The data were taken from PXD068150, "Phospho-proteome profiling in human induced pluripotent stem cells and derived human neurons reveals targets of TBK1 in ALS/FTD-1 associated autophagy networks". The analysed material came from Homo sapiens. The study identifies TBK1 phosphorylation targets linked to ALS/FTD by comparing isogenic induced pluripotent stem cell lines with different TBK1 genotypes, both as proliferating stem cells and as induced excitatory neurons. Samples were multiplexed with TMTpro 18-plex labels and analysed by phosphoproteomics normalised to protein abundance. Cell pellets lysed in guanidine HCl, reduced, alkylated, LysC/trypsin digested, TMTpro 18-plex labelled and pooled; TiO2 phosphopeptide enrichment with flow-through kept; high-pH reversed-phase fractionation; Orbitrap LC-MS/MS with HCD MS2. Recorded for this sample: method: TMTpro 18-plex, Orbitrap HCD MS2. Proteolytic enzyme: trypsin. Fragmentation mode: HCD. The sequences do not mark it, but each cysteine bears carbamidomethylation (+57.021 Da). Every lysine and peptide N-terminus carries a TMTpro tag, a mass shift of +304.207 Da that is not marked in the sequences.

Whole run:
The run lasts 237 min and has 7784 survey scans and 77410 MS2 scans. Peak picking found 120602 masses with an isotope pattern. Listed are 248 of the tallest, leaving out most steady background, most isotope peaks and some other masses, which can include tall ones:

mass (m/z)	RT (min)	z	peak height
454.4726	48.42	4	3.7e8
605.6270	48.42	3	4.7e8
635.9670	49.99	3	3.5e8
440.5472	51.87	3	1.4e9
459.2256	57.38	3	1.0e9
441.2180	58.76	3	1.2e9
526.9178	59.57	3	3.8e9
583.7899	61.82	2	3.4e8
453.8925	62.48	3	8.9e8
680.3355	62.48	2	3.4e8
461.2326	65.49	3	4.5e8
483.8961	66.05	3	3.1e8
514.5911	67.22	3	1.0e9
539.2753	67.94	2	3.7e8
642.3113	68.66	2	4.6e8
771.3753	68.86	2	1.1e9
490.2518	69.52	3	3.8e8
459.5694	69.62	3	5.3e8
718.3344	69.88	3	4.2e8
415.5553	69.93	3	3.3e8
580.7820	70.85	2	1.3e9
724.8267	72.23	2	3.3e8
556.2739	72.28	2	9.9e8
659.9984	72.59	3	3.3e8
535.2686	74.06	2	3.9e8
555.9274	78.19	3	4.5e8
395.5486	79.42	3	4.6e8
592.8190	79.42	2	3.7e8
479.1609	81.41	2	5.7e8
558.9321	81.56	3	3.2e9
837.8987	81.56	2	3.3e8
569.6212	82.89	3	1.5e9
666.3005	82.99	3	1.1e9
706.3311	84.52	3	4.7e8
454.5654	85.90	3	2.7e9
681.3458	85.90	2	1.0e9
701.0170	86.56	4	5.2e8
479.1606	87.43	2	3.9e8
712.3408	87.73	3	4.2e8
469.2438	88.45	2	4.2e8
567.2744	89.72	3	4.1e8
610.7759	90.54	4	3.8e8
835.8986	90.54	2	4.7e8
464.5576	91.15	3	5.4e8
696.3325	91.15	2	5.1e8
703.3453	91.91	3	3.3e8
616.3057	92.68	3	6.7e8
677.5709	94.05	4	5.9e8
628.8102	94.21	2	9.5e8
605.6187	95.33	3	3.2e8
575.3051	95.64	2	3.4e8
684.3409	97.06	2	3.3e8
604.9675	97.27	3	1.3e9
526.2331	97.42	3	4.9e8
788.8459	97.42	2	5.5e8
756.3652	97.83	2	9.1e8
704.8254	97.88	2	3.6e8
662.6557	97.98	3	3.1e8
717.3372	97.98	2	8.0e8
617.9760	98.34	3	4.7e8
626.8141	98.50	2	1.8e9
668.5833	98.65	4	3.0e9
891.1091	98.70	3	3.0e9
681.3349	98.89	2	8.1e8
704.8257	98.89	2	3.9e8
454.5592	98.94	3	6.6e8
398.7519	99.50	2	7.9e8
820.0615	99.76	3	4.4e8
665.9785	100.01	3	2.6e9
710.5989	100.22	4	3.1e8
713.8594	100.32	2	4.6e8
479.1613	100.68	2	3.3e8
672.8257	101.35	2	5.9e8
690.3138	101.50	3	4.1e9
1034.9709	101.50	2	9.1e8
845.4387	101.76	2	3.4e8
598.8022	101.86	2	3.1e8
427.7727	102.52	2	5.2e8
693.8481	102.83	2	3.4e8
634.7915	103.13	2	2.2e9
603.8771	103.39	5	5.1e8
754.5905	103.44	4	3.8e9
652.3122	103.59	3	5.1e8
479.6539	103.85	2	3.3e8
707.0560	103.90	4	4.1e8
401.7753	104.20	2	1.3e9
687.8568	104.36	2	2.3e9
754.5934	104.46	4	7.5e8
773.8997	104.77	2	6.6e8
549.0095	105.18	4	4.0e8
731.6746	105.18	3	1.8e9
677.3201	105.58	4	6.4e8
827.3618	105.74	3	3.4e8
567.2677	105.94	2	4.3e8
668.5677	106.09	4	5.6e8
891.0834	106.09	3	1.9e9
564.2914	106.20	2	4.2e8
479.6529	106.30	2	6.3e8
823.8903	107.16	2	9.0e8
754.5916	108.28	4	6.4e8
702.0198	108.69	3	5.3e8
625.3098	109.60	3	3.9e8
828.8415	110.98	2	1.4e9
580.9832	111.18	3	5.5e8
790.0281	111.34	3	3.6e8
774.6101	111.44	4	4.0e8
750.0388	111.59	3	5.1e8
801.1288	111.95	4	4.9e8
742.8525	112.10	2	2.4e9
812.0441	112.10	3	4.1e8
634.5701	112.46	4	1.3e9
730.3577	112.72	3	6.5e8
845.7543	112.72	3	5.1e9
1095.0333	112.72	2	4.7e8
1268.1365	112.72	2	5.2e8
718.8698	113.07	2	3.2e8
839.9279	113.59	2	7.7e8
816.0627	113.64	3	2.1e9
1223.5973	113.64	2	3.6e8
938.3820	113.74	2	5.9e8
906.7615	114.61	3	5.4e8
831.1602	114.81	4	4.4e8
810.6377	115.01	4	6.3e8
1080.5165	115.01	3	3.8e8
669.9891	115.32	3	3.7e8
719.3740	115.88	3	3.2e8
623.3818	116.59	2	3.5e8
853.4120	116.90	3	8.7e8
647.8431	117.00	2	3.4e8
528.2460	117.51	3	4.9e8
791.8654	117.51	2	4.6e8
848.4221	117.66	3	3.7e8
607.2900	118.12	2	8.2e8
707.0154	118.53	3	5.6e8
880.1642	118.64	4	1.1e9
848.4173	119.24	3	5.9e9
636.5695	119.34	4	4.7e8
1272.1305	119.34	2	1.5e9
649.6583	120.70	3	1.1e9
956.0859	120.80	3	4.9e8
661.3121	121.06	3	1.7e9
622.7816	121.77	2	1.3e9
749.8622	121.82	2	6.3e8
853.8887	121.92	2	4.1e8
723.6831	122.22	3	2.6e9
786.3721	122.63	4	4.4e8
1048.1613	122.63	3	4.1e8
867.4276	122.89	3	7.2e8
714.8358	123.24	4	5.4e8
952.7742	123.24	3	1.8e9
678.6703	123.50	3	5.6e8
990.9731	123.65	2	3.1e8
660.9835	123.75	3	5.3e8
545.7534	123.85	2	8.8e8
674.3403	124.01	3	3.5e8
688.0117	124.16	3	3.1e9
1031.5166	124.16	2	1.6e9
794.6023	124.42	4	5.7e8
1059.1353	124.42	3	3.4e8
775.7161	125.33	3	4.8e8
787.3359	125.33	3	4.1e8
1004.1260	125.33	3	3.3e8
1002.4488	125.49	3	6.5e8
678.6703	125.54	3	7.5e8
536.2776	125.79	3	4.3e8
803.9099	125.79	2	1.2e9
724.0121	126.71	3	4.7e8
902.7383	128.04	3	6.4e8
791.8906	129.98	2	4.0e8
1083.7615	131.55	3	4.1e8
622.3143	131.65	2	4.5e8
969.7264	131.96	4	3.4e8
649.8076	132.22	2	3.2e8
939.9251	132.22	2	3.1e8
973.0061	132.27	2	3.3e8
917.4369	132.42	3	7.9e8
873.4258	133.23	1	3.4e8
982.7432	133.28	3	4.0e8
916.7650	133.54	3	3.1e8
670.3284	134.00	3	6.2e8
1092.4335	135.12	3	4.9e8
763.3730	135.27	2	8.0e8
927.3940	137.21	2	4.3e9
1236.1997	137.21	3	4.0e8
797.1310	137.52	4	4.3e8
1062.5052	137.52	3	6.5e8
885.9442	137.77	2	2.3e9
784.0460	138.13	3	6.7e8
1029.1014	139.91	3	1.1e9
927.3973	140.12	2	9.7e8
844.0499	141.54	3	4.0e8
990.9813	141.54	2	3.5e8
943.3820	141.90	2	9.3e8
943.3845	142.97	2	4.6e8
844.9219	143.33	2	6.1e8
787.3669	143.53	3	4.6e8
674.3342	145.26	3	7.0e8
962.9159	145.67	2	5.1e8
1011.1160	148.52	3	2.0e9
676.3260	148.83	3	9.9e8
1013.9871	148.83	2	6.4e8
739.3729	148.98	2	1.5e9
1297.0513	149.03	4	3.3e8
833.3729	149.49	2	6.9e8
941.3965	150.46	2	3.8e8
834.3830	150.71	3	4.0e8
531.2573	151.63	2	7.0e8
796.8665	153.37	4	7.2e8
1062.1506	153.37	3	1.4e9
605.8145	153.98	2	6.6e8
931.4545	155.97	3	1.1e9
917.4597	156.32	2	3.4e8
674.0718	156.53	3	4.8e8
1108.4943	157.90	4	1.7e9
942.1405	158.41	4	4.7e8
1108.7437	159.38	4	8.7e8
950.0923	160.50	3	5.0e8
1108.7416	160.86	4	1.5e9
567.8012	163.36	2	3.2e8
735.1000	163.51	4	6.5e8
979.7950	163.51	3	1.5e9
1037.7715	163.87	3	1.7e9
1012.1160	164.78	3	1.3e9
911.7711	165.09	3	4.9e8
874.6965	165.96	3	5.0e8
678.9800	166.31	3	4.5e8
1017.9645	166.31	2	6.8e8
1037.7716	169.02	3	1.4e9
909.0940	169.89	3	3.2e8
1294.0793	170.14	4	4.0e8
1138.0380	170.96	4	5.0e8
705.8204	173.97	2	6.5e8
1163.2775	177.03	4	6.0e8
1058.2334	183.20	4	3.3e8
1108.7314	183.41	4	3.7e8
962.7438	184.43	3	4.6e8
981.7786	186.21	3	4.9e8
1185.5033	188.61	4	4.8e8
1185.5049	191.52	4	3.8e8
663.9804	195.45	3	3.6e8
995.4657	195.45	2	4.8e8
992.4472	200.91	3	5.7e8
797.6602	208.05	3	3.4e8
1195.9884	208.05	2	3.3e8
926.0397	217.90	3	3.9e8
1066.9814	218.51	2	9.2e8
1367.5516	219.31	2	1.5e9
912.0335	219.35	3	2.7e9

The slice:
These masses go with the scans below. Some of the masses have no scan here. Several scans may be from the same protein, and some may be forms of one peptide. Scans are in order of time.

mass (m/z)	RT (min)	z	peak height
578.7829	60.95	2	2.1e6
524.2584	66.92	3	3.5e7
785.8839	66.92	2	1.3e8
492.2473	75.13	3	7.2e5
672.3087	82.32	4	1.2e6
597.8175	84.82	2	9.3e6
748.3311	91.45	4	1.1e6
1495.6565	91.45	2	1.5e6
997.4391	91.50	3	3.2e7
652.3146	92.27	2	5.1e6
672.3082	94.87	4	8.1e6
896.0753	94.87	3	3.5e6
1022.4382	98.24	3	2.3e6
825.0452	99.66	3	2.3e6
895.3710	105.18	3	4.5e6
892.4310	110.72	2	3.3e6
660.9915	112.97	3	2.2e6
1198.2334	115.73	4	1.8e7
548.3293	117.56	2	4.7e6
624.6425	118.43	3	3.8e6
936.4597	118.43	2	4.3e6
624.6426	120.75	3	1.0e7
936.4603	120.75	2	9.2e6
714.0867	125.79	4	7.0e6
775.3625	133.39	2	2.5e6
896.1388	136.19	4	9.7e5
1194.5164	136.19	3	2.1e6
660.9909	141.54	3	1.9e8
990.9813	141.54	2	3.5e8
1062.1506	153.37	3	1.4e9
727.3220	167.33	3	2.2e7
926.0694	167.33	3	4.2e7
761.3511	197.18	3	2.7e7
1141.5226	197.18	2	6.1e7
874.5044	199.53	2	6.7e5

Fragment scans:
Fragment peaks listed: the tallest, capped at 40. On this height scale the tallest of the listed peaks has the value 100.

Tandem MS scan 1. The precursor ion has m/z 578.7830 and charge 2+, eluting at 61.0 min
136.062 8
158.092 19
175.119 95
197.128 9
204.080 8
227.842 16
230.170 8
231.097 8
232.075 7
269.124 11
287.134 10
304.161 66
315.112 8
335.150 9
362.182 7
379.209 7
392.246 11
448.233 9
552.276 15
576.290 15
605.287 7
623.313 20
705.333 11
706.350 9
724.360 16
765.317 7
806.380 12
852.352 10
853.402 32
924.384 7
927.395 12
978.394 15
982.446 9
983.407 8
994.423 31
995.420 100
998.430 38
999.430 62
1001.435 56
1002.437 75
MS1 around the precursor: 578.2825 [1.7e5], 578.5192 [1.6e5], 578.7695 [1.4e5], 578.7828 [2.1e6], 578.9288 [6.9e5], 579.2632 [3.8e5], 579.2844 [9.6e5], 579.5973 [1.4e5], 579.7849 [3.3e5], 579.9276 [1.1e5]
Candidate: SCATEER
Reliability: near certain
Ions assigned: 175.119 = y1 | 304.161 = y2 | 605.287 = y5 | 765.317 = y6 | 392.246 = b1 | 552.276 = b2 | 623.313 = b3 | 724.360 = b4 | 853.402 = b5 | 982.446 = b6 | 158.092 = y1-NH3 | 287.134 = y2-NH3 | 706.350 = b4-H2O

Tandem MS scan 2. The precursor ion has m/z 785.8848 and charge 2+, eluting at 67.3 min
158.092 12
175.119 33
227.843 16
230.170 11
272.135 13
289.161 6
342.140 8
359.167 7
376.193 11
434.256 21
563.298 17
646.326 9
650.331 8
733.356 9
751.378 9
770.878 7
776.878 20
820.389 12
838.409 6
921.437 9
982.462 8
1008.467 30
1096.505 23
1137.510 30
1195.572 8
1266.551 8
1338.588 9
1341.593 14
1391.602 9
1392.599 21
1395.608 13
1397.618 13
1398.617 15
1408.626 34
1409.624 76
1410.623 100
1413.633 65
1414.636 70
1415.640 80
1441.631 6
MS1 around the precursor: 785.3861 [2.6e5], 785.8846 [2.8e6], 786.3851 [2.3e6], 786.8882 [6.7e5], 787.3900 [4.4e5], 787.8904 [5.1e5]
Candidate: EESTSSGNVSNR
Reliability: near certain
Ions assigned: 175.119 = y1 | 289.161 = y2 | 376.193 = y3 | 646.326 = y6 | 733.356 = y7 | 820.389 = y8 | 921.437 = y9 | 1008.467 = y10 | 1137.510 = y11 | 434.256 = b1 | 563.298 = b2 | 650.331 = b3 | 751.378 = b4 | 838.409 = b5 | 982.462 = b7 | 1096.505 = b8 | 1195.572 = b9 | 158.092 = y1-NH3 | 272.135 = y2-NH3 | 359.167 = y3-NH3 | 776.878 = precursor-H2O 2+

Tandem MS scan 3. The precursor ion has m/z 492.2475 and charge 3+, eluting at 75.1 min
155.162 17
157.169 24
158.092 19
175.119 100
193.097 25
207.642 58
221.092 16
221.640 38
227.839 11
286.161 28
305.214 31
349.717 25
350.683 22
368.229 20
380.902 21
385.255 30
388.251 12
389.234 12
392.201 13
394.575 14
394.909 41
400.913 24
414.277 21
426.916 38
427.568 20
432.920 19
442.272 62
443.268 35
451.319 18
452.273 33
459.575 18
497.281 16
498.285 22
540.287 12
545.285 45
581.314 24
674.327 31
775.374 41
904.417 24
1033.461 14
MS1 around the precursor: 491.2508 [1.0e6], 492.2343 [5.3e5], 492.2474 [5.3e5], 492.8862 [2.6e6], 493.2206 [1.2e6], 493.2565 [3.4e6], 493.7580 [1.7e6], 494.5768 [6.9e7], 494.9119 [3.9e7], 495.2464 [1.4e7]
Candidate: HEETECPLR
Reliability: near certain
Ions assigned: 175.119 = y1 | 385.255 = y3 | 545.285 = y4 | 674.327 = y5 | 775.374 = y6 | 904.417 = y7 | 1033.461 = y8 | 442.272 = b1 | 221.640 = b1 2+ | 286.161 = b2 2+ | 350.683 = b3 2+ | 158.092 = y1-NH3 | 368.229 = y3-NH3 | 392.201 = b4-H2O 2+ | 414.277 = a1 | 305.214 = intact tag

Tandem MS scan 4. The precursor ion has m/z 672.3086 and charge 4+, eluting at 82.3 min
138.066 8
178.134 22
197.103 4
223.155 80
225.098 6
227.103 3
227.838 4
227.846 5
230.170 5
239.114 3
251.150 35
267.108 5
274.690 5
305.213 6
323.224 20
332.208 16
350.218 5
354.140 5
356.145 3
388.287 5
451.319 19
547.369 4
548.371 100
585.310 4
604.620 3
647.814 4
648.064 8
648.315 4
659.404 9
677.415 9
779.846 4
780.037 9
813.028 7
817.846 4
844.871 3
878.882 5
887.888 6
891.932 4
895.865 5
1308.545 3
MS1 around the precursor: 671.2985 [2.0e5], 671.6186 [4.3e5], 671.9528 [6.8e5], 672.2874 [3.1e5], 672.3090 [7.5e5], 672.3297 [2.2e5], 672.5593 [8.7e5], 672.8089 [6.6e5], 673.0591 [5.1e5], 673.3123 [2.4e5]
Candidate: HIVSNDSSDS(+79.97)DDESHEPK
Reliability: long shot
Competing matches: HIVSNDS(+79.97)SDSDDESHEPK [long shot]; HIVSNDSS(+79.97)DSDDESHEPK [long shot]; HIVS(+79.97)NDSSDSDDESHEPK [long shot]
The peaks do not settle the modification site.
Ions assigned, assuming the first: 451.319 = y1 | 548.371 = y2 | 274.690 = y2 2+ | 677.415 = y3 | 659.404 = y3-H2O | 779.846 = b12-H3PO4 2+ | 887.888 = b14-H3PO4 2+ | 647.814 = precursor-H3PO4 4+ | 354.140 = internal-ESH | 305.213 = intact tag | 648.064 = precursor-H3PO4 4+ iso1 | 648.315 = precursor-H3PO4 4+ iso2

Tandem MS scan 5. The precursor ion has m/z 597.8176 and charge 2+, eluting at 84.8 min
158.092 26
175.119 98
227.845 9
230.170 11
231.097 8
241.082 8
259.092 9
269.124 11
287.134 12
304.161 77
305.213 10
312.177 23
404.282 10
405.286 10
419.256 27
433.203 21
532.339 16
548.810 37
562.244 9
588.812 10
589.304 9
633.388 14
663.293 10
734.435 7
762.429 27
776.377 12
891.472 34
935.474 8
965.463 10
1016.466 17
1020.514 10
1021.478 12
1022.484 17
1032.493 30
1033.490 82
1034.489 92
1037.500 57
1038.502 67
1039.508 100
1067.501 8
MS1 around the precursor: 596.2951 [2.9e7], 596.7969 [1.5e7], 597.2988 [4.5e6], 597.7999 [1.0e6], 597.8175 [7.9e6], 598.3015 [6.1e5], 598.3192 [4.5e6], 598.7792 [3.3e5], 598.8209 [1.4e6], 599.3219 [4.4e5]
Candidate: NLTEEER
Reliability: near certain
Ions assigned: 175.119 = y1 | 304.161 = y2 | 433.203 = y3 | 562.244 = y4 | 663.293 = y5 | 776.377 = y6 | 419.256 = b1 | 532.339 = b2 | 633.388 = b3 | 762.429 = b4 | 891.472 = b5 | 1020.514 = b6 | 158.092 = y1-NH3 | 287.134 = y2-NH3 | 734.435 = a4 | 588.812 = precursor-H2O 2+ | 589.304 = precursor-NH3 2+ | 305.213 = intact tag

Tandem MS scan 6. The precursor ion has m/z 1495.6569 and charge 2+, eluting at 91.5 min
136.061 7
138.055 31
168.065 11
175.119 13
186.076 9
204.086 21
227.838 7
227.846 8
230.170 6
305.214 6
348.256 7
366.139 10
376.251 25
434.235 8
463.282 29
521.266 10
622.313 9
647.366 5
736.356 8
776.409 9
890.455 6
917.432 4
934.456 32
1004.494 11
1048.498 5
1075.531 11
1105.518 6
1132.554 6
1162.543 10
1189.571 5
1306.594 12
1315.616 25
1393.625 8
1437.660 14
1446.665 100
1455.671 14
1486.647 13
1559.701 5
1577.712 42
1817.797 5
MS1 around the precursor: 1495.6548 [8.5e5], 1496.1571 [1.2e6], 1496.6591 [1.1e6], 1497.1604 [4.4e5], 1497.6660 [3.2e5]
Candidate: ASPSENNAGGGS(+79.97)PSSGSGGNPTNTSGTTR
Reliability: near certain
Ions assigned: 175.119 = y1 | 434.235 = y4 | 521.266 = y5 | 622.313 = y6 | 736.356 = y7 | 934.456 = y9 | 1048.498 = y10 | 1105.518 = y11 | 1162.543 = y12 | 1306.594 = y14 | 1393.625 = y15 | 1577.712 = y17 | 376.251 = b1 | 463.282 = b2 | 647.366 = b4 | 776.409 = b5 | 890.455 = b6 | 1004.494 = b7 | 1075.531 = b8 | 1132.554 = b9 | 1189.571 = b10 | 917.432 = y9-NH3 | 1559.701 = y17-H2O | 1817.797 = y21-H3PO4 | 1315.616 = b12-H3PO4 | 348.256 = a1 | 1446.665 = precursor-H3PO4 2+ | 1486.647 = precursor-H2O 2+ | 305.214 = intact tag

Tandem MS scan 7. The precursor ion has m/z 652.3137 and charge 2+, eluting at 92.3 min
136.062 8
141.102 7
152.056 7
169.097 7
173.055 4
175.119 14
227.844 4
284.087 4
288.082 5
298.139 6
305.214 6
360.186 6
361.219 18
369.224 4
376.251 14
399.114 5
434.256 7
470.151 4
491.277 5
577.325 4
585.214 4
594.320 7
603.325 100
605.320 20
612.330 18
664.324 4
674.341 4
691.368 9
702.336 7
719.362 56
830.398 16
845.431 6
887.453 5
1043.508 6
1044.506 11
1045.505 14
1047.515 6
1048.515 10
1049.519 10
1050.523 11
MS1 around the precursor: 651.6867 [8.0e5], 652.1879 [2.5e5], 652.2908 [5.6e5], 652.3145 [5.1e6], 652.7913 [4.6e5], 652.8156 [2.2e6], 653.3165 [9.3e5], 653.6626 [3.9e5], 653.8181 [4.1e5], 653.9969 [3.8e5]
Candidate: APS(+79.97)TSDSVR
Reliability: very likely
Ions assigned: 175.119 = y1 | 361.219 = y3 | 664.324 = y6 | 376.251 = b1 | 830.398 = y8-H3PO4 | 845.431 = b6-H3PO4 | 603.325 = precursor-H3PO4 2+ | 305.214 = intact tag

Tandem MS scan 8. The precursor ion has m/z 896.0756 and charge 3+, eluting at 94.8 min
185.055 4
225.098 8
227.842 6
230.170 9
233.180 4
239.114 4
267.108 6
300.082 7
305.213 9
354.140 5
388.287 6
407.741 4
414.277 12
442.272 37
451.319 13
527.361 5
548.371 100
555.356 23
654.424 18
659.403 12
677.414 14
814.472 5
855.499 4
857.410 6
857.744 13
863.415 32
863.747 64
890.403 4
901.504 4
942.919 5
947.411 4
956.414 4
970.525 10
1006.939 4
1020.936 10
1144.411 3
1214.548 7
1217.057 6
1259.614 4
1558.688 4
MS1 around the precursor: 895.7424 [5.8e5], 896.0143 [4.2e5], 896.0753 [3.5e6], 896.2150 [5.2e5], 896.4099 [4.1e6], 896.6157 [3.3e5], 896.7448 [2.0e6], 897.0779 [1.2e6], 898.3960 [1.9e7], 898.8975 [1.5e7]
Candidate: HIVSNDSSDS(+79.97)DDESHEPK
Reliability: very likely
Competing matches: HIVSNDS(+79.97)SDSDDESHEPK [long shot]
The peaks do not settle the modification site.
Ions assigned, assuming the first: 451.319 = y1 | 548.371 = y2 | 677.414 = y3 | 814.472 = y4 | 407.741 = y4 2+ | 901.504 = y5 | 442.272 = b1 | 555.356 = b2 | 654.424 = b3 | 855.499 = b5 | 970.525 = b6 | 1259.614 = b9 | 659.403 = y3-H2O | 1558.688 = b12-H3PO4 | 956.414 = b15-H3PO4 2+ | 1020.936 = b16-H3PO4 2+ | 414.277 = a1 | 527.361 = a2 | 863.415 = precursor-H3PO4 3+ | 890.403 = precursor-NH3 3+ | 225.098 = internal-SH | 239.114 = internal-HE-CO | 267.108 = internal-HE | 354.140 = internal-ESH | 305.213 = intact tag | 863.747 = precursor-H3PO4 3+ iso1

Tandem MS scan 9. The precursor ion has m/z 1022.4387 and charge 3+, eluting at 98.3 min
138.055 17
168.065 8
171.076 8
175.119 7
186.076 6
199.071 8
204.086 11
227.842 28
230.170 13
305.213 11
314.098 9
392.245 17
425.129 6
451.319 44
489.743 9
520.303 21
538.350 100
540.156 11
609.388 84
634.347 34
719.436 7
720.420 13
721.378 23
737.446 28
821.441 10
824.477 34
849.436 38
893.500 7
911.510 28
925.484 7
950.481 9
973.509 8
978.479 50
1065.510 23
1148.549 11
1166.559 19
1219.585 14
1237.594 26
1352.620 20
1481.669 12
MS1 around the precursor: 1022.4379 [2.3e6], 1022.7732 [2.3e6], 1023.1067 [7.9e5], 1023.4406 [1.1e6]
Candidate: SQNSQESTADES(+79.97)EDDM(+15.99)SSQASK
Reliability: very likely
Ions assigned: 451.319 = y1 | 538.350 = y2 | 609.388 = y3 | 737.446 = y4 | 824.477 = y5 | 911.510 = y6 | 392.245 = b1 | 520.303 = b2 | 634.347 = b3 | 721.378 = b4 | 849.436 = b5 | 978.479 = b6 | 1065.510 = b7 | 1166.559 = b8 | 1237.594 = b9 | 1352.620 = b10 | 1481.669 = b11 | 719.436 = y4-H2O | 720.420 = y4-NH3 | 893.500 = y6-H2O | 1148.549 = b8-H2O | 1219.585 = b9-H2O | 821.441 = a5 | 950.481 = a6 | 305.213 = intact tag

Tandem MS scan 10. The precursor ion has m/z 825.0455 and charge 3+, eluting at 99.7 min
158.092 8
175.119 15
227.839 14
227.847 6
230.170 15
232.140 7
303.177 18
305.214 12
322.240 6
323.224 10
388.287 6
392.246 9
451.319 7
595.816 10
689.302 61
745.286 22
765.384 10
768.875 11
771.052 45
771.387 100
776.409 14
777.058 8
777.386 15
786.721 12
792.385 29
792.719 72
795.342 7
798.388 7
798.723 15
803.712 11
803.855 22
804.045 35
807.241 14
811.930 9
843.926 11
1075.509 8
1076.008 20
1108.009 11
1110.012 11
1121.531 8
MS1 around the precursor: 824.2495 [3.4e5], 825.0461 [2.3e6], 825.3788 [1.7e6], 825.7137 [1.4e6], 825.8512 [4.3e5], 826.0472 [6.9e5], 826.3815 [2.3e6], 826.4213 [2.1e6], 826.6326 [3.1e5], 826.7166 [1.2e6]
Candidate: SM(+15.99)SVDETDKS(+79.97)PCEAGR
Reliability: likely
Competing matches: SM(+15.99)S(+79.97)VDETDKSPCEAGR [long shot]
The peaks do not settle the modification site.
Ions assigned, assuming the first: 175.119 = y1 | 232.140 = y2 | 303.177 = y3 | 689.302 = y6 | 392.246 = b1 | 158.092 = y1-NH3 | 595.816 = y8-H3PO4 2+ | 776.409 = b5-CH4SO | 1121.531 = b8-CH4SO | 843.926 = b10-H3PO4 2+ | 792.385 = precursor-H3PO4 3+ | 803.712 = precursor-CH4SO 3+ | 305.214 = intact tag | 792.719 = precursor-H3PO4 3+ iso1

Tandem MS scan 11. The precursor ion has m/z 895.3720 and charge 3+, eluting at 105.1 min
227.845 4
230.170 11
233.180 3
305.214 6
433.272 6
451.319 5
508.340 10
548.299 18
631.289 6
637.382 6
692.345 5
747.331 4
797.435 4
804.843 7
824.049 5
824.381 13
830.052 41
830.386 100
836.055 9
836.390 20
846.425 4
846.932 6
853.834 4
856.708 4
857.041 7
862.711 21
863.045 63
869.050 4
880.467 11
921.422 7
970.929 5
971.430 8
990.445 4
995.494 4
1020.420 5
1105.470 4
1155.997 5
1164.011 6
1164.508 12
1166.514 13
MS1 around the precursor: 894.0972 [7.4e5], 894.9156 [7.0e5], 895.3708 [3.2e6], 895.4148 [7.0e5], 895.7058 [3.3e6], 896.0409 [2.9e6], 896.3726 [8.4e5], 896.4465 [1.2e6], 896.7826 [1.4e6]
Candidate: QN(+0.98)GS(+79.97)NDSDRYS(+79.97)DNEEGK
Reliability: likely
Ions assigned: 451.319 = y1 | 508.340 = y2 | 637.382 = y3 | 880.467 = y5 | 995.494 = y6 | 433.272 = b1 | 548.299 = b2 | 692.345 = y9-H3PO4 2+ | 990.445 = b7-H3PO4 | 1105.470 = b8-H3PO4 | 631.289 = b9-H3PO4 2+ | 853.834 = b12-H3PO4 2+ | 862.711 = precursor-H3PO4 3+ | 305.214 = intact tag

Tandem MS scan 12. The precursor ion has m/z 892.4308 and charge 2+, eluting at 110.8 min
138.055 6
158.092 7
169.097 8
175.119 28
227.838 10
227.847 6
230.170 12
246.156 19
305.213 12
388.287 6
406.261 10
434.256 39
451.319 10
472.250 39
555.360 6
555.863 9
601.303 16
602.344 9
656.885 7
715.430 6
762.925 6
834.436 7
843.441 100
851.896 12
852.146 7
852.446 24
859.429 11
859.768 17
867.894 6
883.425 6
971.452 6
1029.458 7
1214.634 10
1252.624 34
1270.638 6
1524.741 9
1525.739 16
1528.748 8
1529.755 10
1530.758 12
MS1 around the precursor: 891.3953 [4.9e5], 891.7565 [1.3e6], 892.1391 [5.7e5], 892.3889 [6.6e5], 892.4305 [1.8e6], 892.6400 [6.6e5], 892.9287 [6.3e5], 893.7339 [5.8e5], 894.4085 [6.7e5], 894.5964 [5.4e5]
Candidate: EPAITSQNS(+79.97)PEAR
Reliability: likely
Competing matches: EPAITS(+79.97)QNSPEAR [long shot]; EPAIT(+79.97)SQNSPEAR [long shot]
The peaks do not settle the modification site.
Ions assigned, assuming the first: 175.119 = y1 | 246.156 = y2 | 472.250 = y4 | 434.256 = b1 | 602.344 = b3 | 715.430 = b4 | 158.092 = y1-NH3 | 971.452 = y9-H3PO4 | 1252.624 = y12-H3PO4 | 1214.634 = b9-H3PO4 | 406.261 = a1 | 843.441 = precursor-H3PO4 2+ | 883.425 = precursor-H2O 2+ | 169.097 = internal-PA | 305.213 = intact tag

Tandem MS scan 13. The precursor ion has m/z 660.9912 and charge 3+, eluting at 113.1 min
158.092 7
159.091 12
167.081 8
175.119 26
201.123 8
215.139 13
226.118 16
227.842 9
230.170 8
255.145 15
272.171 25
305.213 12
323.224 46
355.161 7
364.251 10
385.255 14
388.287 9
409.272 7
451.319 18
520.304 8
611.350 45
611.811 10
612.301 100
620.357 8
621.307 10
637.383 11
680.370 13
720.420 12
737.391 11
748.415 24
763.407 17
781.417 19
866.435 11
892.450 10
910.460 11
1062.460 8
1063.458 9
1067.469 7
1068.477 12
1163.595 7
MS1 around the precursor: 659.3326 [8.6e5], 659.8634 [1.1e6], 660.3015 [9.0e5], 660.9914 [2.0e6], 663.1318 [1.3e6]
Candidate: LDSQPQETS(+79.97)PELPR
Reliability: near certain
Ions assigned: 175.119 = y1 | 272.171 = y2 | 385.255 = y3 | 611.350 = y5 | 620.357 = b3 | 748.415 = b4 | 158.092 = y1-NH3 | 255.145 = y2-NH3 | 680.370 = y6-H3PO4 | 781.417 = y7-H3PO4 | 910.460 = y8-H3PO4 | 720.420 = a4 | 355.161 = internal-PQE | 305.213 = intact tag

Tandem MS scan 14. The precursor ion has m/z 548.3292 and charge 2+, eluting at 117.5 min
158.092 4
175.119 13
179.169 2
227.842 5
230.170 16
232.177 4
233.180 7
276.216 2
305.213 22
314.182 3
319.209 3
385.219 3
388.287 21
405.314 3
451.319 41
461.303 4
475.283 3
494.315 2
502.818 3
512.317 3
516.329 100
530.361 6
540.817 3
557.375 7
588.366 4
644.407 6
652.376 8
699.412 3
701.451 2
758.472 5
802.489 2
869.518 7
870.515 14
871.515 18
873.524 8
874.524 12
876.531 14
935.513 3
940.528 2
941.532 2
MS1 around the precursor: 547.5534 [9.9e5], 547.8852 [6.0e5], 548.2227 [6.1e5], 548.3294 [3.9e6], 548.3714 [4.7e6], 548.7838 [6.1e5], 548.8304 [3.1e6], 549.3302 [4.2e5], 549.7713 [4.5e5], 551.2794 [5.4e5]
Candidate: M(+15.99)SILGVR
Reliability: very likely
Ions assigned: 175.119 = y1 | 557.375 = y5 | 644.407 = y6 | 652.376 = b3 | 158.092 = y1-NH3 | 314.182 = y3-NH3 | 475.283 = b2-CH4SO | 588.366 = b3-CH4SO | 701.451 = b4-CH4SO | 758.472 = b5-CH4SO | 516.329 = precursor-CH4SO 2+ | 305.213 = intact tag

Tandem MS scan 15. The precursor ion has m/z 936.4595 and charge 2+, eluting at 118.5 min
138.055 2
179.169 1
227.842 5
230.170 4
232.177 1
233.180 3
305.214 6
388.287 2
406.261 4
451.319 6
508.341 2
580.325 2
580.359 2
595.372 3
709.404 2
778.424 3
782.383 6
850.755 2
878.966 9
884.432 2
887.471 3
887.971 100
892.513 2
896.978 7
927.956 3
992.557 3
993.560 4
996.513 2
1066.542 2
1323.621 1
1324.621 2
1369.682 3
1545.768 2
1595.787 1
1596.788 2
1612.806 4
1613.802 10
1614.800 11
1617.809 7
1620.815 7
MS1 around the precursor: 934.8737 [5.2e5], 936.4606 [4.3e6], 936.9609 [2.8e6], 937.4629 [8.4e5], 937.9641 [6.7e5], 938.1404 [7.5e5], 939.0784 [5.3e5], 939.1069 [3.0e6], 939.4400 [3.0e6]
Candidate: TSSSDTLS(+79.97)EEK
Reliability: very likely
Ions assigned: 451.319 = y1 | 580.359 = y2 | 709.404 = y3 | 406.261 = b1 | 580.325 = b3 | 782.383 = b5 | 996.513 = b7 | 778.424 = y4-H3PO4 | 992.557 = y6-H3PO4 | 1323.621 = b10-H3PO4 | 887.471 = precursor-H3PO4 2+ | 305.214 = intact tag

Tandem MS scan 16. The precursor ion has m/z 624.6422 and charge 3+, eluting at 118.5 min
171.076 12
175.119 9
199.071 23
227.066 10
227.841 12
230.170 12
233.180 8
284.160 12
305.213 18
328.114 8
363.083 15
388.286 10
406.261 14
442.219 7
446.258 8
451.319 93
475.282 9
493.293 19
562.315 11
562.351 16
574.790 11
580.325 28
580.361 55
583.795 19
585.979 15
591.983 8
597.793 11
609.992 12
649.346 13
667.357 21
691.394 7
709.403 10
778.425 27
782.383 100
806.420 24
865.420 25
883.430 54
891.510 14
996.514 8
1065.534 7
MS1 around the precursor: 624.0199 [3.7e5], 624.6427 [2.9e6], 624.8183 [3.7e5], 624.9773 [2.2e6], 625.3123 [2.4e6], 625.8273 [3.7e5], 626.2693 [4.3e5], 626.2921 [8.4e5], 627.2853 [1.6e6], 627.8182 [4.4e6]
The same neutral mass as scan 15, at another charge and at about the same time. The peaks in common include that scan's b1, b3, b5, b7, y1, y2 and y3.
Candidate: TSSSDTLS(+79.97)EEK
Reliability: near certain
Ions assigned: 451.319 = y1 | 580.361 = y2 | 709.403 = y3 | 406.261 = b1 | 493.293 = b2 | 580.325 = b3 | 667.357 = b4 | 782.383 = b5 | 883.430 = b6 | 996.514 = b7 | 562.351 = y2-H2O | 691.394 = y3-H2O | 778.425 = y4-H3PO4 | 891.510 = y5-H3PO4 | 446.258 = y5-H3PO4 2+ | 475.282 = b2-H2O | 562.315 = b3-H2O | 649.346 = b4-H2O | 865.420 = b6-H2O | 1065.534 = b8-H3PO4 | 591.983 = precursor-H3PO4 3+ | 305.213 = intact tag

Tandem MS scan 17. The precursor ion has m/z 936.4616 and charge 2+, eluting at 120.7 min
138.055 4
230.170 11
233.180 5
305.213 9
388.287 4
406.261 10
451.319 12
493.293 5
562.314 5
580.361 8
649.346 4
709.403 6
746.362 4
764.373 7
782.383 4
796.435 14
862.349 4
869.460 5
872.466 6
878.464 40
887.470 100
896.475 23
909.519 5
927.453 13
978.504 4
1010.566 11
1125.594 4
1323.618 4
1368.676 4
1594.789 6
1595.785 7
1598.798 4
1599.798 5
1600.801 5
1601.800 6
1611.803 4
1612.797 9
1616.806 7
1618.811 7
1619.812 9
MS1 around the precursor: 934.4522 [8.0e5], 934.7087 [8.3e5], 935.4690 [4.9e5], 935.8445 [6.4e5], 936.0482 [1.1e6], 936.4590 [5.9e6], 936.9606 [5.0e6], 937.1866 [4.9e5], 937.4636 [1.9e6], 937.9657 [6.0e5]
The same neutral mass as scan 16, in a different charge state, but 2 min later. A modification may sit on another residue here, which would move the fragments between the two sites. Recurring here: scan 16's b1, b2, y1, y2 and y3.
Candidate: TSS(+79.97)SDTLSEEK
Reliability: likely
Competing matches: TSSS(+79.97)DTLSEEK [long shot]
The peaks do not settle the modification site.
Ions assigned, assuming the first: 451.319 = y1 | 580.361 = y2 | 709.403 = y3 | 796.435 = y4 | 909.519 = y5 | 1010.566 = y6 | 1125.594 = y7 | 406.261 = b1 | 493.293 = b2 | 862.349 = b5 | 1368.676 = y10-H3PO4 | 562.314 = b3-H3PO4 | 649.346 = b4-H3PO4 | 764.373 = b5-H3PO4 | 978.504 = b7-H3PO4 | 1323.618 = b10-H3PO4 | 887.470 = precursor-H3PO4 2+ | 927.453 = precursor-H2O 2+ | 305.213 = intact tag

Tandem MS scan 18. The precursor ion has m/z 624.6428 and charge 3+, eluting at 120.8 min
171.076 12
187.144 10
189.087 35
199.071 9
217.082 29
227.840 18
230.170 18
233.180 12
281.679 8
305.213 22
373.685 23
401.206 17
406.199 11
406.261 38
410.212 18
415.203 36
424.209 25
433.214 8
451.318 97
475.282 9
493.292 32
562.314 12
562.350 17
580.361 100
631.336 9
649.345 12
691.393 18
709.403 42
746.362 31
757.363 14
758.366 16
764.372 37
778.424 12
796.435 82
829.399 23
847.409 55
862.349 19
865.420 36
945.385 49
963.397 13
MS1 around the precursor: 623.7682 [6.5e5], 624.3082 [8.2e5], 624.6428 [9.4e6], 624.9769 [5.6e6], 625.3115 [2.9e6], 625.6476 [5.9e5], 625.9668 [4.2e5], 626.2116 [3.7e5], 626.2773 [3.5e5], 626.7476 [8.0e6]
The same precursor as scan 16, but 2 min later. A modification may sit on another residue here, which would move the fragments between the two sites. Recurring here: that scan's b1, b2, y1, y2 and y3.
Candidate: TSS(+79.97)SDTLSEEK
Reliability: likely
Competing matches: TSSS(+79.97)DTLSEEK [long shot]
The peaks do not settle the modification site.
Ions assigned, assuming the first: 451.318 = y1 | 580.361 = y2 | 709.403 = y3 | 796.435 = y4 | 406.261 = b1 | 493.292 = b2 | 862.349 = b5 | 963.397 = b6 | 562.350 = y2-H2O | 281.679 = y2-H2O 2+ | 691.393 = y3-H2O | 778.424 = y4-H2O | 475.282 = b2-H2O | 562.314 = b3-H3PO4 | 649.345 = b4-H3PO4 | 764.372 = b5-H3PO4 | 865.420 = b6-H3PO4 | 945.385 = b6-H2O | 189.087 = internal-DT-CO | 199.071 = internal-DT-H2O | 217.082 = internal-DT | 305.213 = intact tag

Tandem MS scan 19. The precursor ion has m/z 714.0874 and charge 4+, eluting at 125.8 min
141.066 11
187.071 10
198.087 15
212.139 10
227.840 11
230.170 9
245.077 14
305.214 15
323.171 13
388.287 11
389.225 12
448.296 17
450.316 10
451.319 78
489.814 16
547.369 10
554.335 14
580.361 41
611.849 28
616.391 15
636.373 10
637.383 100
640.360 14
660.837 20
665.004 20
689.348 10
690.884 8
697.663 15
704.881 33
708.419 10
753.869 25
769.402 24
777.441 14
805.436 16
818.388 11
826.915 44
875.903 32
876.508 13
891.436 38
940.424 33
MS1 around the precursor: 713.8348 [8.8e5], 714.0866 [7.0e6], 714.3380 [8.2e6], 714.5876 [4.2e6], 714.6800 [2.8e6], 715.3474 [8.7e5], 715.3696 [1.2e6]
Candidate: SKAT(+79.97)EDGEEDEVS(+79.97)AGEK
Reliability: toss-up
Competing matches: S(+79.97)KATEDGEEDEVS(+79.97)AGEK [toss-up]
The peaks do not settle the modification site.
Ions assigned, assuming the first: 451.319 = y1 | 580.361 = y2 | 637.383 = y3 | 708.419 = y4 | 448.296 = b3 2+ | 660.837 = b6 2+ | 689.348 = b7 2+ | 753.869 = b8 2+ | 818.388 = b9 2+ | 875.903 = b10 2+ | 940.424 = b11 2+ | 777.441 = y5-H3PO4 | 389.225 = y5-H3PO4 2+ | 876.508 = y6-H3PO4 | 489.814 = b4-H3PO4 2+ | 554.335 = b5-H3PO4 2+ | 611.849 = b6-H3PO4 2+ | 640.360 = b7-H3PO4 2+ | 704.881 = b8-H3PO4 2+ | 769.402 = b9-H3PO4 2+ | 826.915 = b10-H3PO4 2+ | 891.436 = b11-H3PO4 2+ | 187.071 = internal-GE | 245.077 = internal-ED | 305.214 = intact tag

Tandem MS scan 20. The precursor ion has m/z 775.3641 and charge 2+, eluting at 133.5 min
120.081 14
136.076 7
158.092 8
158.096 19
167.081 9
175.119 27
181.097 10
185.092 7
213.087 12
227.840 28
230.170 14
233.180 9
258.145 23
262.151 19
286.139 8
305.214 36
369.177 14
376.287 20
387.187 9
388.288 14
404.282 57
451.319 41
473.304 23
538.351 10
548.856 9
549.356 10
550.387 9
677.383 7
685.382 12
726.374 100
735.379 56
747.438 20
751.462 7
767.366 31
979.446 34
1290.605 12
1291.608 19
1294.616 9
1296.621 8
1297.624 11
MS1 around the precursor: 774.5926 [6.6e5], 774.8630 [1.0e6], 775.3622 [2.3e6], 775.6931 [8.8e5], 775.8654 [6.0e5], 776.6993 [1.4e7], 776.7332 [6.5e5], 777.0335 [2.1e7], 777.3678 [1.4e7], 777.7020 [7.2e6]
Candidate: VS(+79.97)PDFTQESR
Reliability: very likely
Ions assigned: 175.119 = y1 | 262.151 = y2 | 767.366 = y6 | 979.446 = y8 | 404.282 = b1 | 158.092 = y1-NH3 | 473.304 = b2-H3PO4 | 685.382 = b4-H3PO4 | 376.287 = a1 | 726.374 = precursor-H3PO4 2+ | 185.092 = internal-PD-CO | 213.087 = internal-PD | 120.081 = F immonium | 305.214 = intact tag

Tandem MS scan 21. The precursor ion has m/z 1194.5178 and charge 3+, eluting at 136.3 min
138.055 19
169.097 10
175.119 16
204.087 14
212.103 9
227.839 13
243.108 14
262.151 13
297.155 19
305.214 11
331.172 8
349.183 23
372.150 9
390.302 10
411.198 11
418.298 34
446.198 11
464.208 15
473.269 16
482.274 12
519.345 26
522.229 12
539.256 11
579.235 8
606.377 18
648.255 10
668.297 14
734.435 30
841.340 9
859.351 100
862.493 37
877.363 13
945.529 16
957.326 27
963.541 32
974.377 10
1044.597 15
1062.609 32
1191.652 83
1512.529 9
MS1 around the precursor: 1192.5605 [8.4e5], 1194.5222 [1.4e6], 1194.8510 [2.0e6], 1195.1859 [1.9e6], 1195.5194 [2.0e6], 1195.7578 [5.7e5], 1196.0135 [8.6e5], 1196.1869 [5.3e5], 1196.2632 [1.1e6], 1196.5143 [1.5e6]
Candidate: LTSQQTVEPAQNQEICSSGM(+15.99)DPNS(+79.97)DDSSR
Reliability: near certain
Ions assigned: 175.119 = y1 | 262.151 = y2 | 349.183 = y3 | 464.208 = y4 | 579.235 = y5 | 957.326 = y8 | 418.298 = b1 | 519.345 = b2 | 606.377 = b3 | 734.435 = b4 | 862.493 = b5 | 963.541 = b6 | 1062.609 = b7 | 1191.652 = b8 | 331.172 = y3-H2O | 446.198 = y4-H2O | 648.255 = y6-H3PO4 | 859.351 = y8-H3PO4 | 974.377 = y9-H3PO4 | 1512.529 = y14-H3PO4 | 945.529 = b6-H2O | 1044.597 = b7-H2O | 390.302 = a1 | 169.097 = internal-PA | 212.103 = internal-PN | 243.108 = internal-QN | 297.155 = internal-PAQ | 372.150 = internal-NQE | 411.198 = internal-PAQN | 539.256 = internal-PAQNQ | 668.297 = internal-PAQNQE | 305.214 = intact tag

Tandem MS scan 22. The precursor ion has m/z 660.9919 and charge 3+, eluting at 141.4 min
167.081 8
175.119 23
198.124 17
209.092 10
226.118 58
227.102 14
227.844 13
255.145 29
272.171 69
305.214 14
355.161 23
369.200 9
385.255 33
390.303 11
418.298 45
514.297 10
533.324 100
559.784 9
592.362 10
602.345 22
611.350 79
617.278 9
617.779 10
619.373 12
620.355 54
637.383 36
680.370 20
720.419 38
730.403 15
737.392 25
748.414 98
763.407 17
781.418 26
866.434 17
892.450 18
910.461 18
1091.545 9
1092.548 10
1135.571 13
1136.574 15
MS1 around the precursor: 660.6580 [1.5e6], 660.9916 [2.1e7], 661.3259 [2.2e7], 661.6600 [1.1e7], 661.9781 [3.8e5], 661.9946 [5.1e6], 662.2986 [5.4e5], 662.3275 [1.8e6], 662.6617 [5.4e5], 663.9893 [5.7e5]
The same precursor as scan 13, but 28 min later. The peaks in common include scan 13's b3, b4, y1, y2, y3 and y5.
Candidate: LDSQPQETS(+79.97)PELPR
Reliability: near certain
Ions assigned: 175.119 = y1 | 272.171 = y2 | 385.255 = y3 | 514.297 = y4 | 611.350 = y5 | 617.278 = y10 2+ | 418.298 = b1 | 533.324 = b2 | 620.355 = b3 | 748.414 = b4 | 255.145 = y2-NH3 | 680.370 = y6-H3PO4 | 781.418 = y7-H3PO4 | 910.461 = y8-H3PO4 | 1135.571 = y10-H3PO4 | 602.345 = b3-H2O | 730.403 = b4-H2O | 390.303 = a1 | 592.362 = a3 | 720.419 = a4 | 198.124 = internal-QP-CO | 209.092 = internal-PE-H2O | 226.118 = internal-QP | 227.102 = internal-PE | 355.161 = internal-PQE | 305.214 = intact tag | 617.779 = y10 2+ iso1 | 1136.574 = y10-H3PO4 iso1

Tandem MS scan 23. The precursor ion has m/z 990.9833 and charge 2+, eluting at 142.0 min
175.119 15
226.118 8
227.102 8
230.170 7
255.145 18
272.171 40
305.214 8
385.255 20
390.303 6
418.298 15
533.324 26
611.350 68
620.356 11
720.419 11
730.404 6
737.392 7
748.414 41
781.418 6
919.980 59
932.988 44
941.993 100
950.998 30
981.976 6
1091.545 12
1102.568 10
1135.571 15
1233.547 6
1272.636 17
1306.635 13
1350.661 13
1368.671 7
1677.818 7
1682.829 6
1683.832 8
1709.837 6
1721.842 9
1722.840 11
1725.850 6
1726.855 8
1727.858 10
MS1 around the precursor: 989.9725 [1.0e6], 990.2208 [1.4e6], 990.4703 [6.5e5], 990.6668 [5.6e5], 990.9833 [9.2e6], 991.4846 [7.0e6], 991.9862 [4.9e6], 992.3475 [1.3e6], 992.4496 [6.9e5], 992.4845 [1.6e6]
Same neutral mass as scan 13, in a different charge state, but 29 min later. Shared peaks include scan 13's b3, b4, y1, y2, y3 and y5.
Candidate: LDSQPQETS(+79.97)PELPR
Reliability: very likely
Ions assigned: 175.119 = y1 | 272.171 = y2 | 385.255 = y3 | 611.350 = y5 | 1233.547 = y10 | 418.298 = b1 | 533.324 = b2 | 620.356 = b3 | 748.414 = b4 | 1102.568 = b7 | 255.145 = y2-NH3 | 781.418 = y7-H3PO4 | 1135.571 = y10-H3PO4 | 1350.661 = y12-H3PO4 | 730.404 = b4-H2O | 1272.636 = b9-H3PO4 | 390.303 = a1 | 720.419 = a4 | 941.993 = precursor-H3PO4 2+ | 981.976 = precursor-H2O 2+ | 226.118 = internal-QP | 227.102 = internal-PE | 305.214 = intact tag

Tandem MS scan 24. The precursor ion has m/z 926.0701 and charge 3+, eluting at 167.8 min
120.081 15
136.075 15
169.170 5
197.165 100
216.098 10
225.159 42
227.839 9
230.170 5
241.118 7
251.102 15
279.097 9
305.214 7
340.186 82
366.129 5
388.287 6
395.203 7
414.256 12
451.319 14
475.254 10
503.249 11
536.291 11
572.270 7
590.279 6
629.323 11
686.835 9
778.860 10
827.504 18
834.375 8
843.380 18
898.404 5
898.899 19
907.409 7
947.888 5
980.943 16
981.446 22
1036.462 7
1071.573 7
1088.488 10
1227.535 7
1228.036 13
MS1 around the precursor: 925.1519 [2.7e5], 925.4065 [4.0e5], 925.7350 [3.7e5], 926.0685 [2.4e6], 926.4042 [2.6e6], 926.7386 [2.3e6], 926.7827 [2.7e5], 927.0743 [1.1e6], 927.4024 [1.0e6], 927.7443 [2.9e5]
Candidate: not identified

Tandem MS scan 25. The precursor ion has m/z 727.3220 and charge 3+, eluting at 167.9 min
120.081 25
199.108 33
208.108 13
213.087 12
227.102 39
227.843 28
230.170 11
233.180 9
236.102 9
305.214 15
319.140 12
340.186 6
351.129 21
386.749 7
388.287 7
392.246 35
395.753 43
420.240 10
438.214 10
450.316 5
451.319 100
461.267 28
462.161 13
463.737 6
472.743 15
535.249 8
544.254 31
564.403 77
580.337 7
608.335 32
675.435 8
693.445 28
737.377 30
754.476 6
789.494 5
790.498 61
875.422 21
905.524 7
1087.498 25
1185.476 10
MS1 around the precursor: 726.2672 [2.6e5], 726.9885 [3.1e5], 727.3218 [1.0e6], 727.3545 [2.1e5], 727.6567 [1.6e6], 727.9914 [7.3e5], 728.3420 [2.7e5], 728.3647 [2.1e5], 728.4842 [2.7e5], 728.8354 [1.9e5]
Candidate: unassigned

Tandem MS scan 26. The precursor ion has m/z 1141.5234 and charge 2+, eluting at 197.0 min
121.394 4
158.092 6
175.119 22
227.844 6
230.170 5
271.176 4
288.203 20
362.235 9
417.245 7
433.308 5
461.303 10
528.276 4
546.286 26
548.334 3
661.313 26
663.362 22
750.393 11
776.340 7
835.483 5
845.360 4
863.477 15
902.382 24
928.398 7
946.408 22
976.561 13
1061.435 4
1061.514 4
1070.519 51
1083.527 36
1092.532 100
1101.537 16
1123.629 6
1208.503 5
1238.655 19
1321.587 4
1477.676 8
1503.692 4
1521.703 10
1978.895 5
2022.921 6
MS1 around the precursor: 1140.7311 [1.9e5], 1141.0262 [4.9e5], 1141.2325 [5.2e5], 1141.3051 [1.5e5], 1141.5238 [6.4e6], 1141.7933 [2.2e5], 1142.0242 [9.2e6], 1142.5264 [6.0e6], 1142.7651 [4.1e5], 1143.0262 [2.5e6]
Candidate: GVSDSLLFDTS(+79.97)DDEELR
Reliability: very likely
Ions assigned: 175.119 = y1 | 288.203 = y2 | 417.245 = y3 | 546.286 = y4 | 661.313 = y5 | 776.340 = y6 | 362.235 = b1 | 461.303 = b2 | 548.334 = b3 | 663.362 = b4 | 750.393 = b5 | 863.477 = b6 | 976.561 = b7 | 1123.629 = b8 | 1238.655 = b9 | 158.092 = y1-NH3 | 271.176 = y2-NH3 | 528.276 = y4-H2O | 845.360 = y7-H3PO4 | 946.408 = y8-H3PO4 | 1061.435 = y9-H3PO4 | 1208.503 = y10-H3PO4 | 1321.587 = y11-H3PO4 | 1521.703 = y13-H3PO4 | 433.308 = a2 | 835.483 = a6 | 1092.532 = precursor-H3PO4 2+

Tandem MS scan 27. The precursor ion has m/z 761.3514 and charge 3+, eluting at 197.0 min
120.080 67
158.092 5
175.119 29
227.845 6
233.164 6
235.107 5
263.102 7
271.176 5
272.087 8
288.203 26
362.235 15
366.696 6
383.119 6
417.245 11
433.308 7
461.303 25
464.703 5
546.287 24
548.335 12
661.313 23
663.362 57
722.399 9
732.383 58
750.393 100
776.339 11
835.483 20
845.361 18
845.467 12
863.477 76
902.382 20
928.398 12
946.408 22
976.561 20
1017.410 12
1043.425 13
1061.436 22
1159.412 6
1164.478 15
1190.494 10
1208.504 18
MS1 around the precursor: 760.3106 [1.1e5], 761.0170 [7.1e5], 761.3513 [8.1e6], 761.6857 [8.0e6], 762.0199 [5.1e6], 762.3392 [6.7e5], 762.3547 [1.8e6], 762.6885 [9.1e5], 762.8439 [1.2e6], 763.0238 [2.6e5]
The same neutral mass as scan 26, in a different charge state and at about the same time. Shared peaks include that scan's b6, b7, y1, y2, y3, y4, y5 and y6.
Candidate: GVSDSLLFDTS(+79.97)DDEELR
Reliability: very likely
Ions assigned: 175.119 = y1 | 288.203 = y2 | 417.245 = y3 | 546.287 = y4 | 661.313 = y5 | 776.339 = y6 | 1159.412 = y9 | 362.235 = b1 | 461.303 = b2 | 548.335 = b3 | 663.362 = b4 | 750.393 = b5 | 863.477 = b6 | 976.561 = b7 | 158.092 = y1-NH3 | 271.176 = y2-NH3 | 845.361 = y7-H3PO4 | 946.408 = y8-H3PO4 | 1061.436 = y9-H3PO4 | 1208.504 = y10-H3PO4 | 732.383 = b5-H2O | 845.467 = b6-H2O | 433.308 = a2 | 722.399 = a5 | 835.483 = a6 | 235.107 = internal-FD-CO | 263.102 = internal-FD | 120.080 = F immonium

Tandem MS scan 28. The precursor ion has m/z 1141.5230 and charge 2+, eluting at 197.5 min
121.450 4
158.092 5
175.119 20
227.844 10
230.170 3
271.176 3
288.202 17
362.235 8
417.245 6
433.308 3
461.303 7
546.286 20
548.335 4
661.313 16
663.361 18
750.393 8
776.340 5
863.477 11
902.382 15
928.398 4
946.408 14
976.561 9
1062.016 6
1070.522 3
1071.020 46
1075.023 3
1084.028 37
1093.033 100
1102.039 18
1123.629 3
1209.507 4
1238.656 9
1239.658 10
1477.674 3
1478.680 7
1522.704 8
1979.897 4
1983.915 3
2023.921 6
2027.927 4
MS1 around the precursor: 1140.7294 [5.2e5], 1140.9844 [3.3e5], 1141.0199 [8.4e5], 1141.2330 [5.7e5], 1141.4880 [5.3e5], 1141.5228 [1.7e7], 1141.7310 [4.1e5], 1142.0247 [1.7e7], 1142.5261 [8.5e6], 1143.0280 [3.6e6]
Same precursor as scan 26. Shared peaks include that scan's b8, b9, y1, y2, y3, y4, y5 and y6.
Candidate: GVSDSLLFDTS(+79.97)DDEELR
Reliability: likely
Competing matches: GVSDSLLFDT(+79.97)SDDEELR [long shot]
The peaks do not settle the modification site.
Ions assigned, assuming the first: 175.119 = y1 | 288.202 = y2 | 417.245 = y3 | 546.286 = y4 | 661.313 = y5 | 776.340 = y6 | 362.235 = b1 | 461.303 = b2 | 548.335 = b3 | 663.361 = b4 | 750.393 = b5 | 863.477 = b6 | 976.561 = b7 | 1123.629 = b8 | 1238.656 = b9 | 158.092 = y1-NH3 | 271.176 = y2-NH3 | 946.408 = y8-H3PO4 | 433.308 = a2 | 1239.658 = b9 iso1

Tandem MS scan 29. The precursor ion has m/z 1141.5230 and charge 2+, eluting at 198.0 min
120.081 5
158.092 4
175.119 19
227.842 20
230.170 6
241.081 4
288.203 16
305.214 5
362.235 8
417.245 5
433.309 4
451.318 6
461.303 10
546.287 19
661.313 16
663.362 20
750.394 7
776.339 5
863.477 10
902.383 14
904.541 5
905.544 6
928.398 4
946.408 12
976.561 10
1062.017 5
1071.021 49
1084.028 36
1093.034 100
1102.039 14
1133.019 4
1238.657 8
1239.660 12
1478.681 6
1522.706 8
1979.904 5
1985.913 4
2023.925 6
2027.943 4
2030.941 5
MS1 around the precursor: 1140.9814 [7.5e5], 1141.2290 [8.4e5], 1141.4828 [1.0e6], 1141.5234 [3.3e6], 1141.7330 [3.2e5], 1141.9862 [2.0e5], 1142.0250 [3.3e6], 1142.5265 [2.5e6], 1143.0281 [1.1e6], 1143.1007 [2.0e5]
Same precursor as scan 26. The peaks in common include that scan's b7, b9, y1, y2, y3, y4, y5 and y6.
Candidate: GVSDSLLFDTS(+79.97)DDEELR
Reliability: likely
Competing matches: GVSDSLLFDT(+79.97)SDDEELR [long shot]
The peaks do not settle the modification site.
Ions assigned, assuming the first: 175.119 = y1 | 288.203 = y2 | 417.245 = y3 | 546.287 = y4 | 661.313 = y5 | 776.339 = y6 | 362.235 = b1 | 461.303 = b2 | 663.362 = b4 | 750.394 = b5 | 863.477 = b6 | 976.561 = b7 | 1238.657 = b9 | 158.092 = y1-NH3 | 946.408 = y8-H3PO4 | 433.309 = a2 | 120.081 = F immonium | 305.214 = intact tag | 1239.660 = b9 iso1

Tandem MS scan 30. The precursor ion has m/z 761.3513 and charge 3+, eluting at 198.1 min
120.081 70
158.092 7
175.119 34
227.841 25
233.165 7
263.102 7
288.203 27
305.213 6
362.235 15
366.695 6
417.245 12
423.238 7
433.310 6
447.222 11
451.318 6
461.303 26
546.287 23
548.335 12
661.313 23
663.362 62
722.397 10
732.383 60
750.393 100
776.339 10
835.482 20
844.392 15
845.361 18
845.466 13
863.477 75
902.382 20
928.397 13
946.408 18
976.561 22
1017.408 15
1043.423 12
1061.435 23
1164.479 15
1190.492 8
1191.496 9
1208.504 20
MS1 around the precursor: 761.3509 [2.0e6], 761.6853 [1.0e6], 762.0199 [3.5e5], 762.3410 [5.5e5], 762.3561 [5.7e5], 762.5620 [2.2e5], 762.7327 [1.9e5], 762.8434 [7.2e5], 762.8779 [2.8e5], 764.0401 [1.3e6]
The same neutral mass as scan 26, in a different charge state. The peaks in common include scan 26's b6, b7, y1, y2, y3, y4, y5 and y6.
Candidate: GVSDSLLFDTS(+79.97)DDEELR
Reliability: very likely
Competing matches: GVSDSLLFDT(+79.97)SDDEELR [long shot]
The peaks do not settle the modification site.
Ions assigned, assuming the first: 175.119 = y1 | 288.203 = y2 | 417.245 = y3 | 546.287 = y4 | 661.313 = y5 | 776.339 = y6 | 362.235 = b1 | 461.303 = b2 | 548.335 = b3 | 663.362 = b4 | 750.393 = b5 | 863.477 = b6 | 976.561 = b7 | 158.092 = y1-NH3 | 845.361 = y7-H3PO4 | 946.408 = y8-H3PO4 | 1061.435 = y9-H3PO4 | 1208.504 = y10-H3PO4 | 732.383 = b5-H2O | 845.466 = b6-H2O | 433.310 = a2 | 722.397 = a5 | 835.482 = a6 | 263.102 = internal-FD | 120.081 = F immonium | 305.213 = intact tag

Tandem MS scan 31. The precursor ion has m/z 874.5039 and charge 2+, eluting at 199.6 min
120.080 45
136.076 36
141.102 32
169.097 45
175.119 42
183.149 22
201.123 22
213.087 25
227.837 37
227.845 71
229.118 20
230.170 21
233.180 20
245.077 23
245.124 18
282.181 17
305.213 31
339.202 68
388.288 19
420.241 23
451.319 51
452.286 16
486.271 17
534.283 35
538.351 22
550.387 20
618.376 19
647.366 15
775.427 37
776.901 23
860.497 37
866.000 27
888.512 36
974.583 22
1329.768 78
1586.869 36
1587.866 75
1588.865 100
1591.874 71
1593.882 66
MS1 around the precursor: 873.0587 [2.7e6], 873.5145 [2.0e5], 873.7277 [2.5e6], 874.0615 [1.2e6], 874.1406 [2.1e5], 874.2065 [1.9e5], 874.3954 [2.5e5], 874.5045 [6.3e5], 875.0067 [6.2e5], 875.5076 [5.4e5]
Candidate: DNLQLPLQFLSR
Reliability: near certain
Ions assigned: 175.119 = y1 | 860.497 = y7 | 420.241 = b1 | 534.283 = b2 | 647.366 = b3 | 775.427 = b4 | 888.512 = b5 | 245.124 = y2-NH3 | 866.000 = precursor-NH3 2+ | 339.202 = internal-QLP | 452.286 = internal-LQLP | 486.271 = internal-PLQF | 120.080 = F immonium | 305.213 = intact tag

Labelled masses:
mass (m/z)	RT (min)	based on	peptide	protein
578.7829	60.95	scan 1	SCATEER	NPC1
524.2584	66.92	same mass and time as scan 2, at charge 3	EESTSSGNVSNR	TCEA1
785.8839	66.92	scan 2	EESTSSGNVSNR	TCEA1
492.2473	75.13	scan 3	HEETECPLR	TRAFD1
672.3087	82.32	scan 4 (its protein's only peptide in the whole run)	HIVSNDSSDS(+79.97)DDESHEPK (site uncertain)	PLA2G4A (rests on one peptide)
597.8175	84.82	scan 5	NLTEEER	MFAP1
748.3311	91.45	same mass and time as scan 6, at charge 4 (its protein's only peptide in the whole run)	ASPSENNAGGGS(+79.97)PSSGSGGNPTNTSGTTR	SNRK (rests on one peptide)
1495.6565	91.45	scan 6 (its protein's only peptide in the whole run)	ASPSENNAGGGS(+79.97)PSSGSGGNPTNTSGTTR	SNRK (rests on one peptide)
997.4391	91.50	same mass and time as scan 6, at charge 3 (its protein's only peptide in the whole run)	ASPSENNAGGGS(+79.97)PSSGSGGNPTNTSGTTR	SNRK (rests on one peptide)
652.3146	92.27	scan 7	APS(+79.97)TSDSVR	TCEA1
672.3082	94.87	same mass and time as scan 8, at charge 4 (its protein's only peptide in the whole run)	HIVSNDSSDS(+79.97)DDESHEPK (site uncertain)	PLA2G4A (rests on one peptide)
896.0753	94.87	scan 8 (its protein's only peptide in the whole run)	HIVSNDSSDS(+79.97)DDESHEPK (site uncertain)	PLA2G4A (rests on one peptide)
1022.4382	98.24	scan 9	SQNSQESTADES(+79.97)EDDM(+15.99)SSQASK	FANCD2
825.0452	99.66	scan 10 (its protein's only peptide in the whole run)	SM(+15.99)SVDETDKS(+79.97)PCEAGR (site uncertain)	COBLL1 (rests on one peptide)
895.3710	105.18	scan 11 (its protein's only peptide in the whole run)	QN(+0.98)GS(+79.97)NDSDRYS(+79.97)DNEEGK (uncertain)	TMPO, if the peptide is right (rests on one peptide)
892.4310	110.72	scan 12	EPAITSQNS(+79.97)PEAR (site uncertain)	TCEA1
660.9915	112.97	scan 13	LDSQPQETS(+79.97)PELPR	TRAFD1
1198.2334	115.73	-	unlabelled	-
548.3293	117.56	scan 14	M(+15.99)SILGVR	RAD50
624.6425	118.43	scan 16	TSSSDTLS(+79.97)EEK	FANCD2
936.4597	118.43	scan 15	TSSSDTLS(+79.97)EEK	FANCD2
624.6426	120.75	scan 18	TSS(+79.97)SDTLSEEK (site uncertain)	FANCD2
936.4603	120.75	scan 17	TSS(+79.97)SDTLSEEK (site uncertain)	FANCD2
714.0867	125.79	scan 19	SKAT(+79.97)EDGEEDEVS(+79.97)AGEK (site uncertain)	FANCD2
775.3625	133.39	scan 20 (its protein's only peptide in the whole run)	VS(+79.97)PDFTQESR	TET2 (rests on one peptide)
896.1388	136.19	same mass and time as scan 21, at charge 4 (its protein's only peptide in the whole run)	LTSQQTVEPAQNQEICSSGM(+15.99)DPNS(+79.97)DDSSR	SGO1 (rests on one peptide)
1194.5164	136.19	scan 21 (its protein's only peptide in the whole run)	LTSQQTVEPAQNQEICSSGM(+15.99)DPNS(+79.97)DDSSR	SGO1 (rests on one peptide)
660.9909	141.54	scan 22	LDSQPQETS(+79.97)PELPR	TRAFD1
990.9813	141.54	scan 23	LDSQPQETS(+79.97)PELPR	TRAFD1
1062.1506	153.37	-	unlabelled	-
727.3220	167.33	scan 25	unlabelled	-
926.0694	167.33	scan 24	unlabelled	-
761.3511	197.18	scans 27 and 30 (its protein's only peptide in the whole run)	GVSDSLLFDTS(+79.97)DDEELR	FEZ2 (rests on one peptide)
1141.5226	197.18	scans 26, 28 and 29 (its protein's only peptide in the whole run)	GVSDSLLFDTS(+79.97)DDEELR	FEZ2 (rests on one peptide)
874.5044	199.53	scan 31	DNLQLPLQFLSR	NPC1

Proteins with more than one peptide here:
- Scans 1 and 31: 2 peptides of NPC intracellular cholesterol transporter 1 (NPC1, O15118). These scans cover residues 85-96 and 1260-1266 of its 1278 residues.
- Scans 2, 7 and 12: 3 peptides of Transcription elongation factor A protein 1 (TCEA1, P23193). These scans cover residues 92-116 and 133-141 of its 301 residues.
- Scans 3, 13, 22 and 23: 2 peptides of TRAF-type zinc finger domain-containing protein 1 (TRAFD1, O14545). These scans cover residues 78-86 and 407-420 of its 582 residues.
- Scans 9, 15, 16, 17, 18 and 19: 3 peptides of Fanconi anemia group D2 protein (FANCD2, Q9BXW9). These scans cover residues 879-889 and 1401-1439 of its 1451 residues.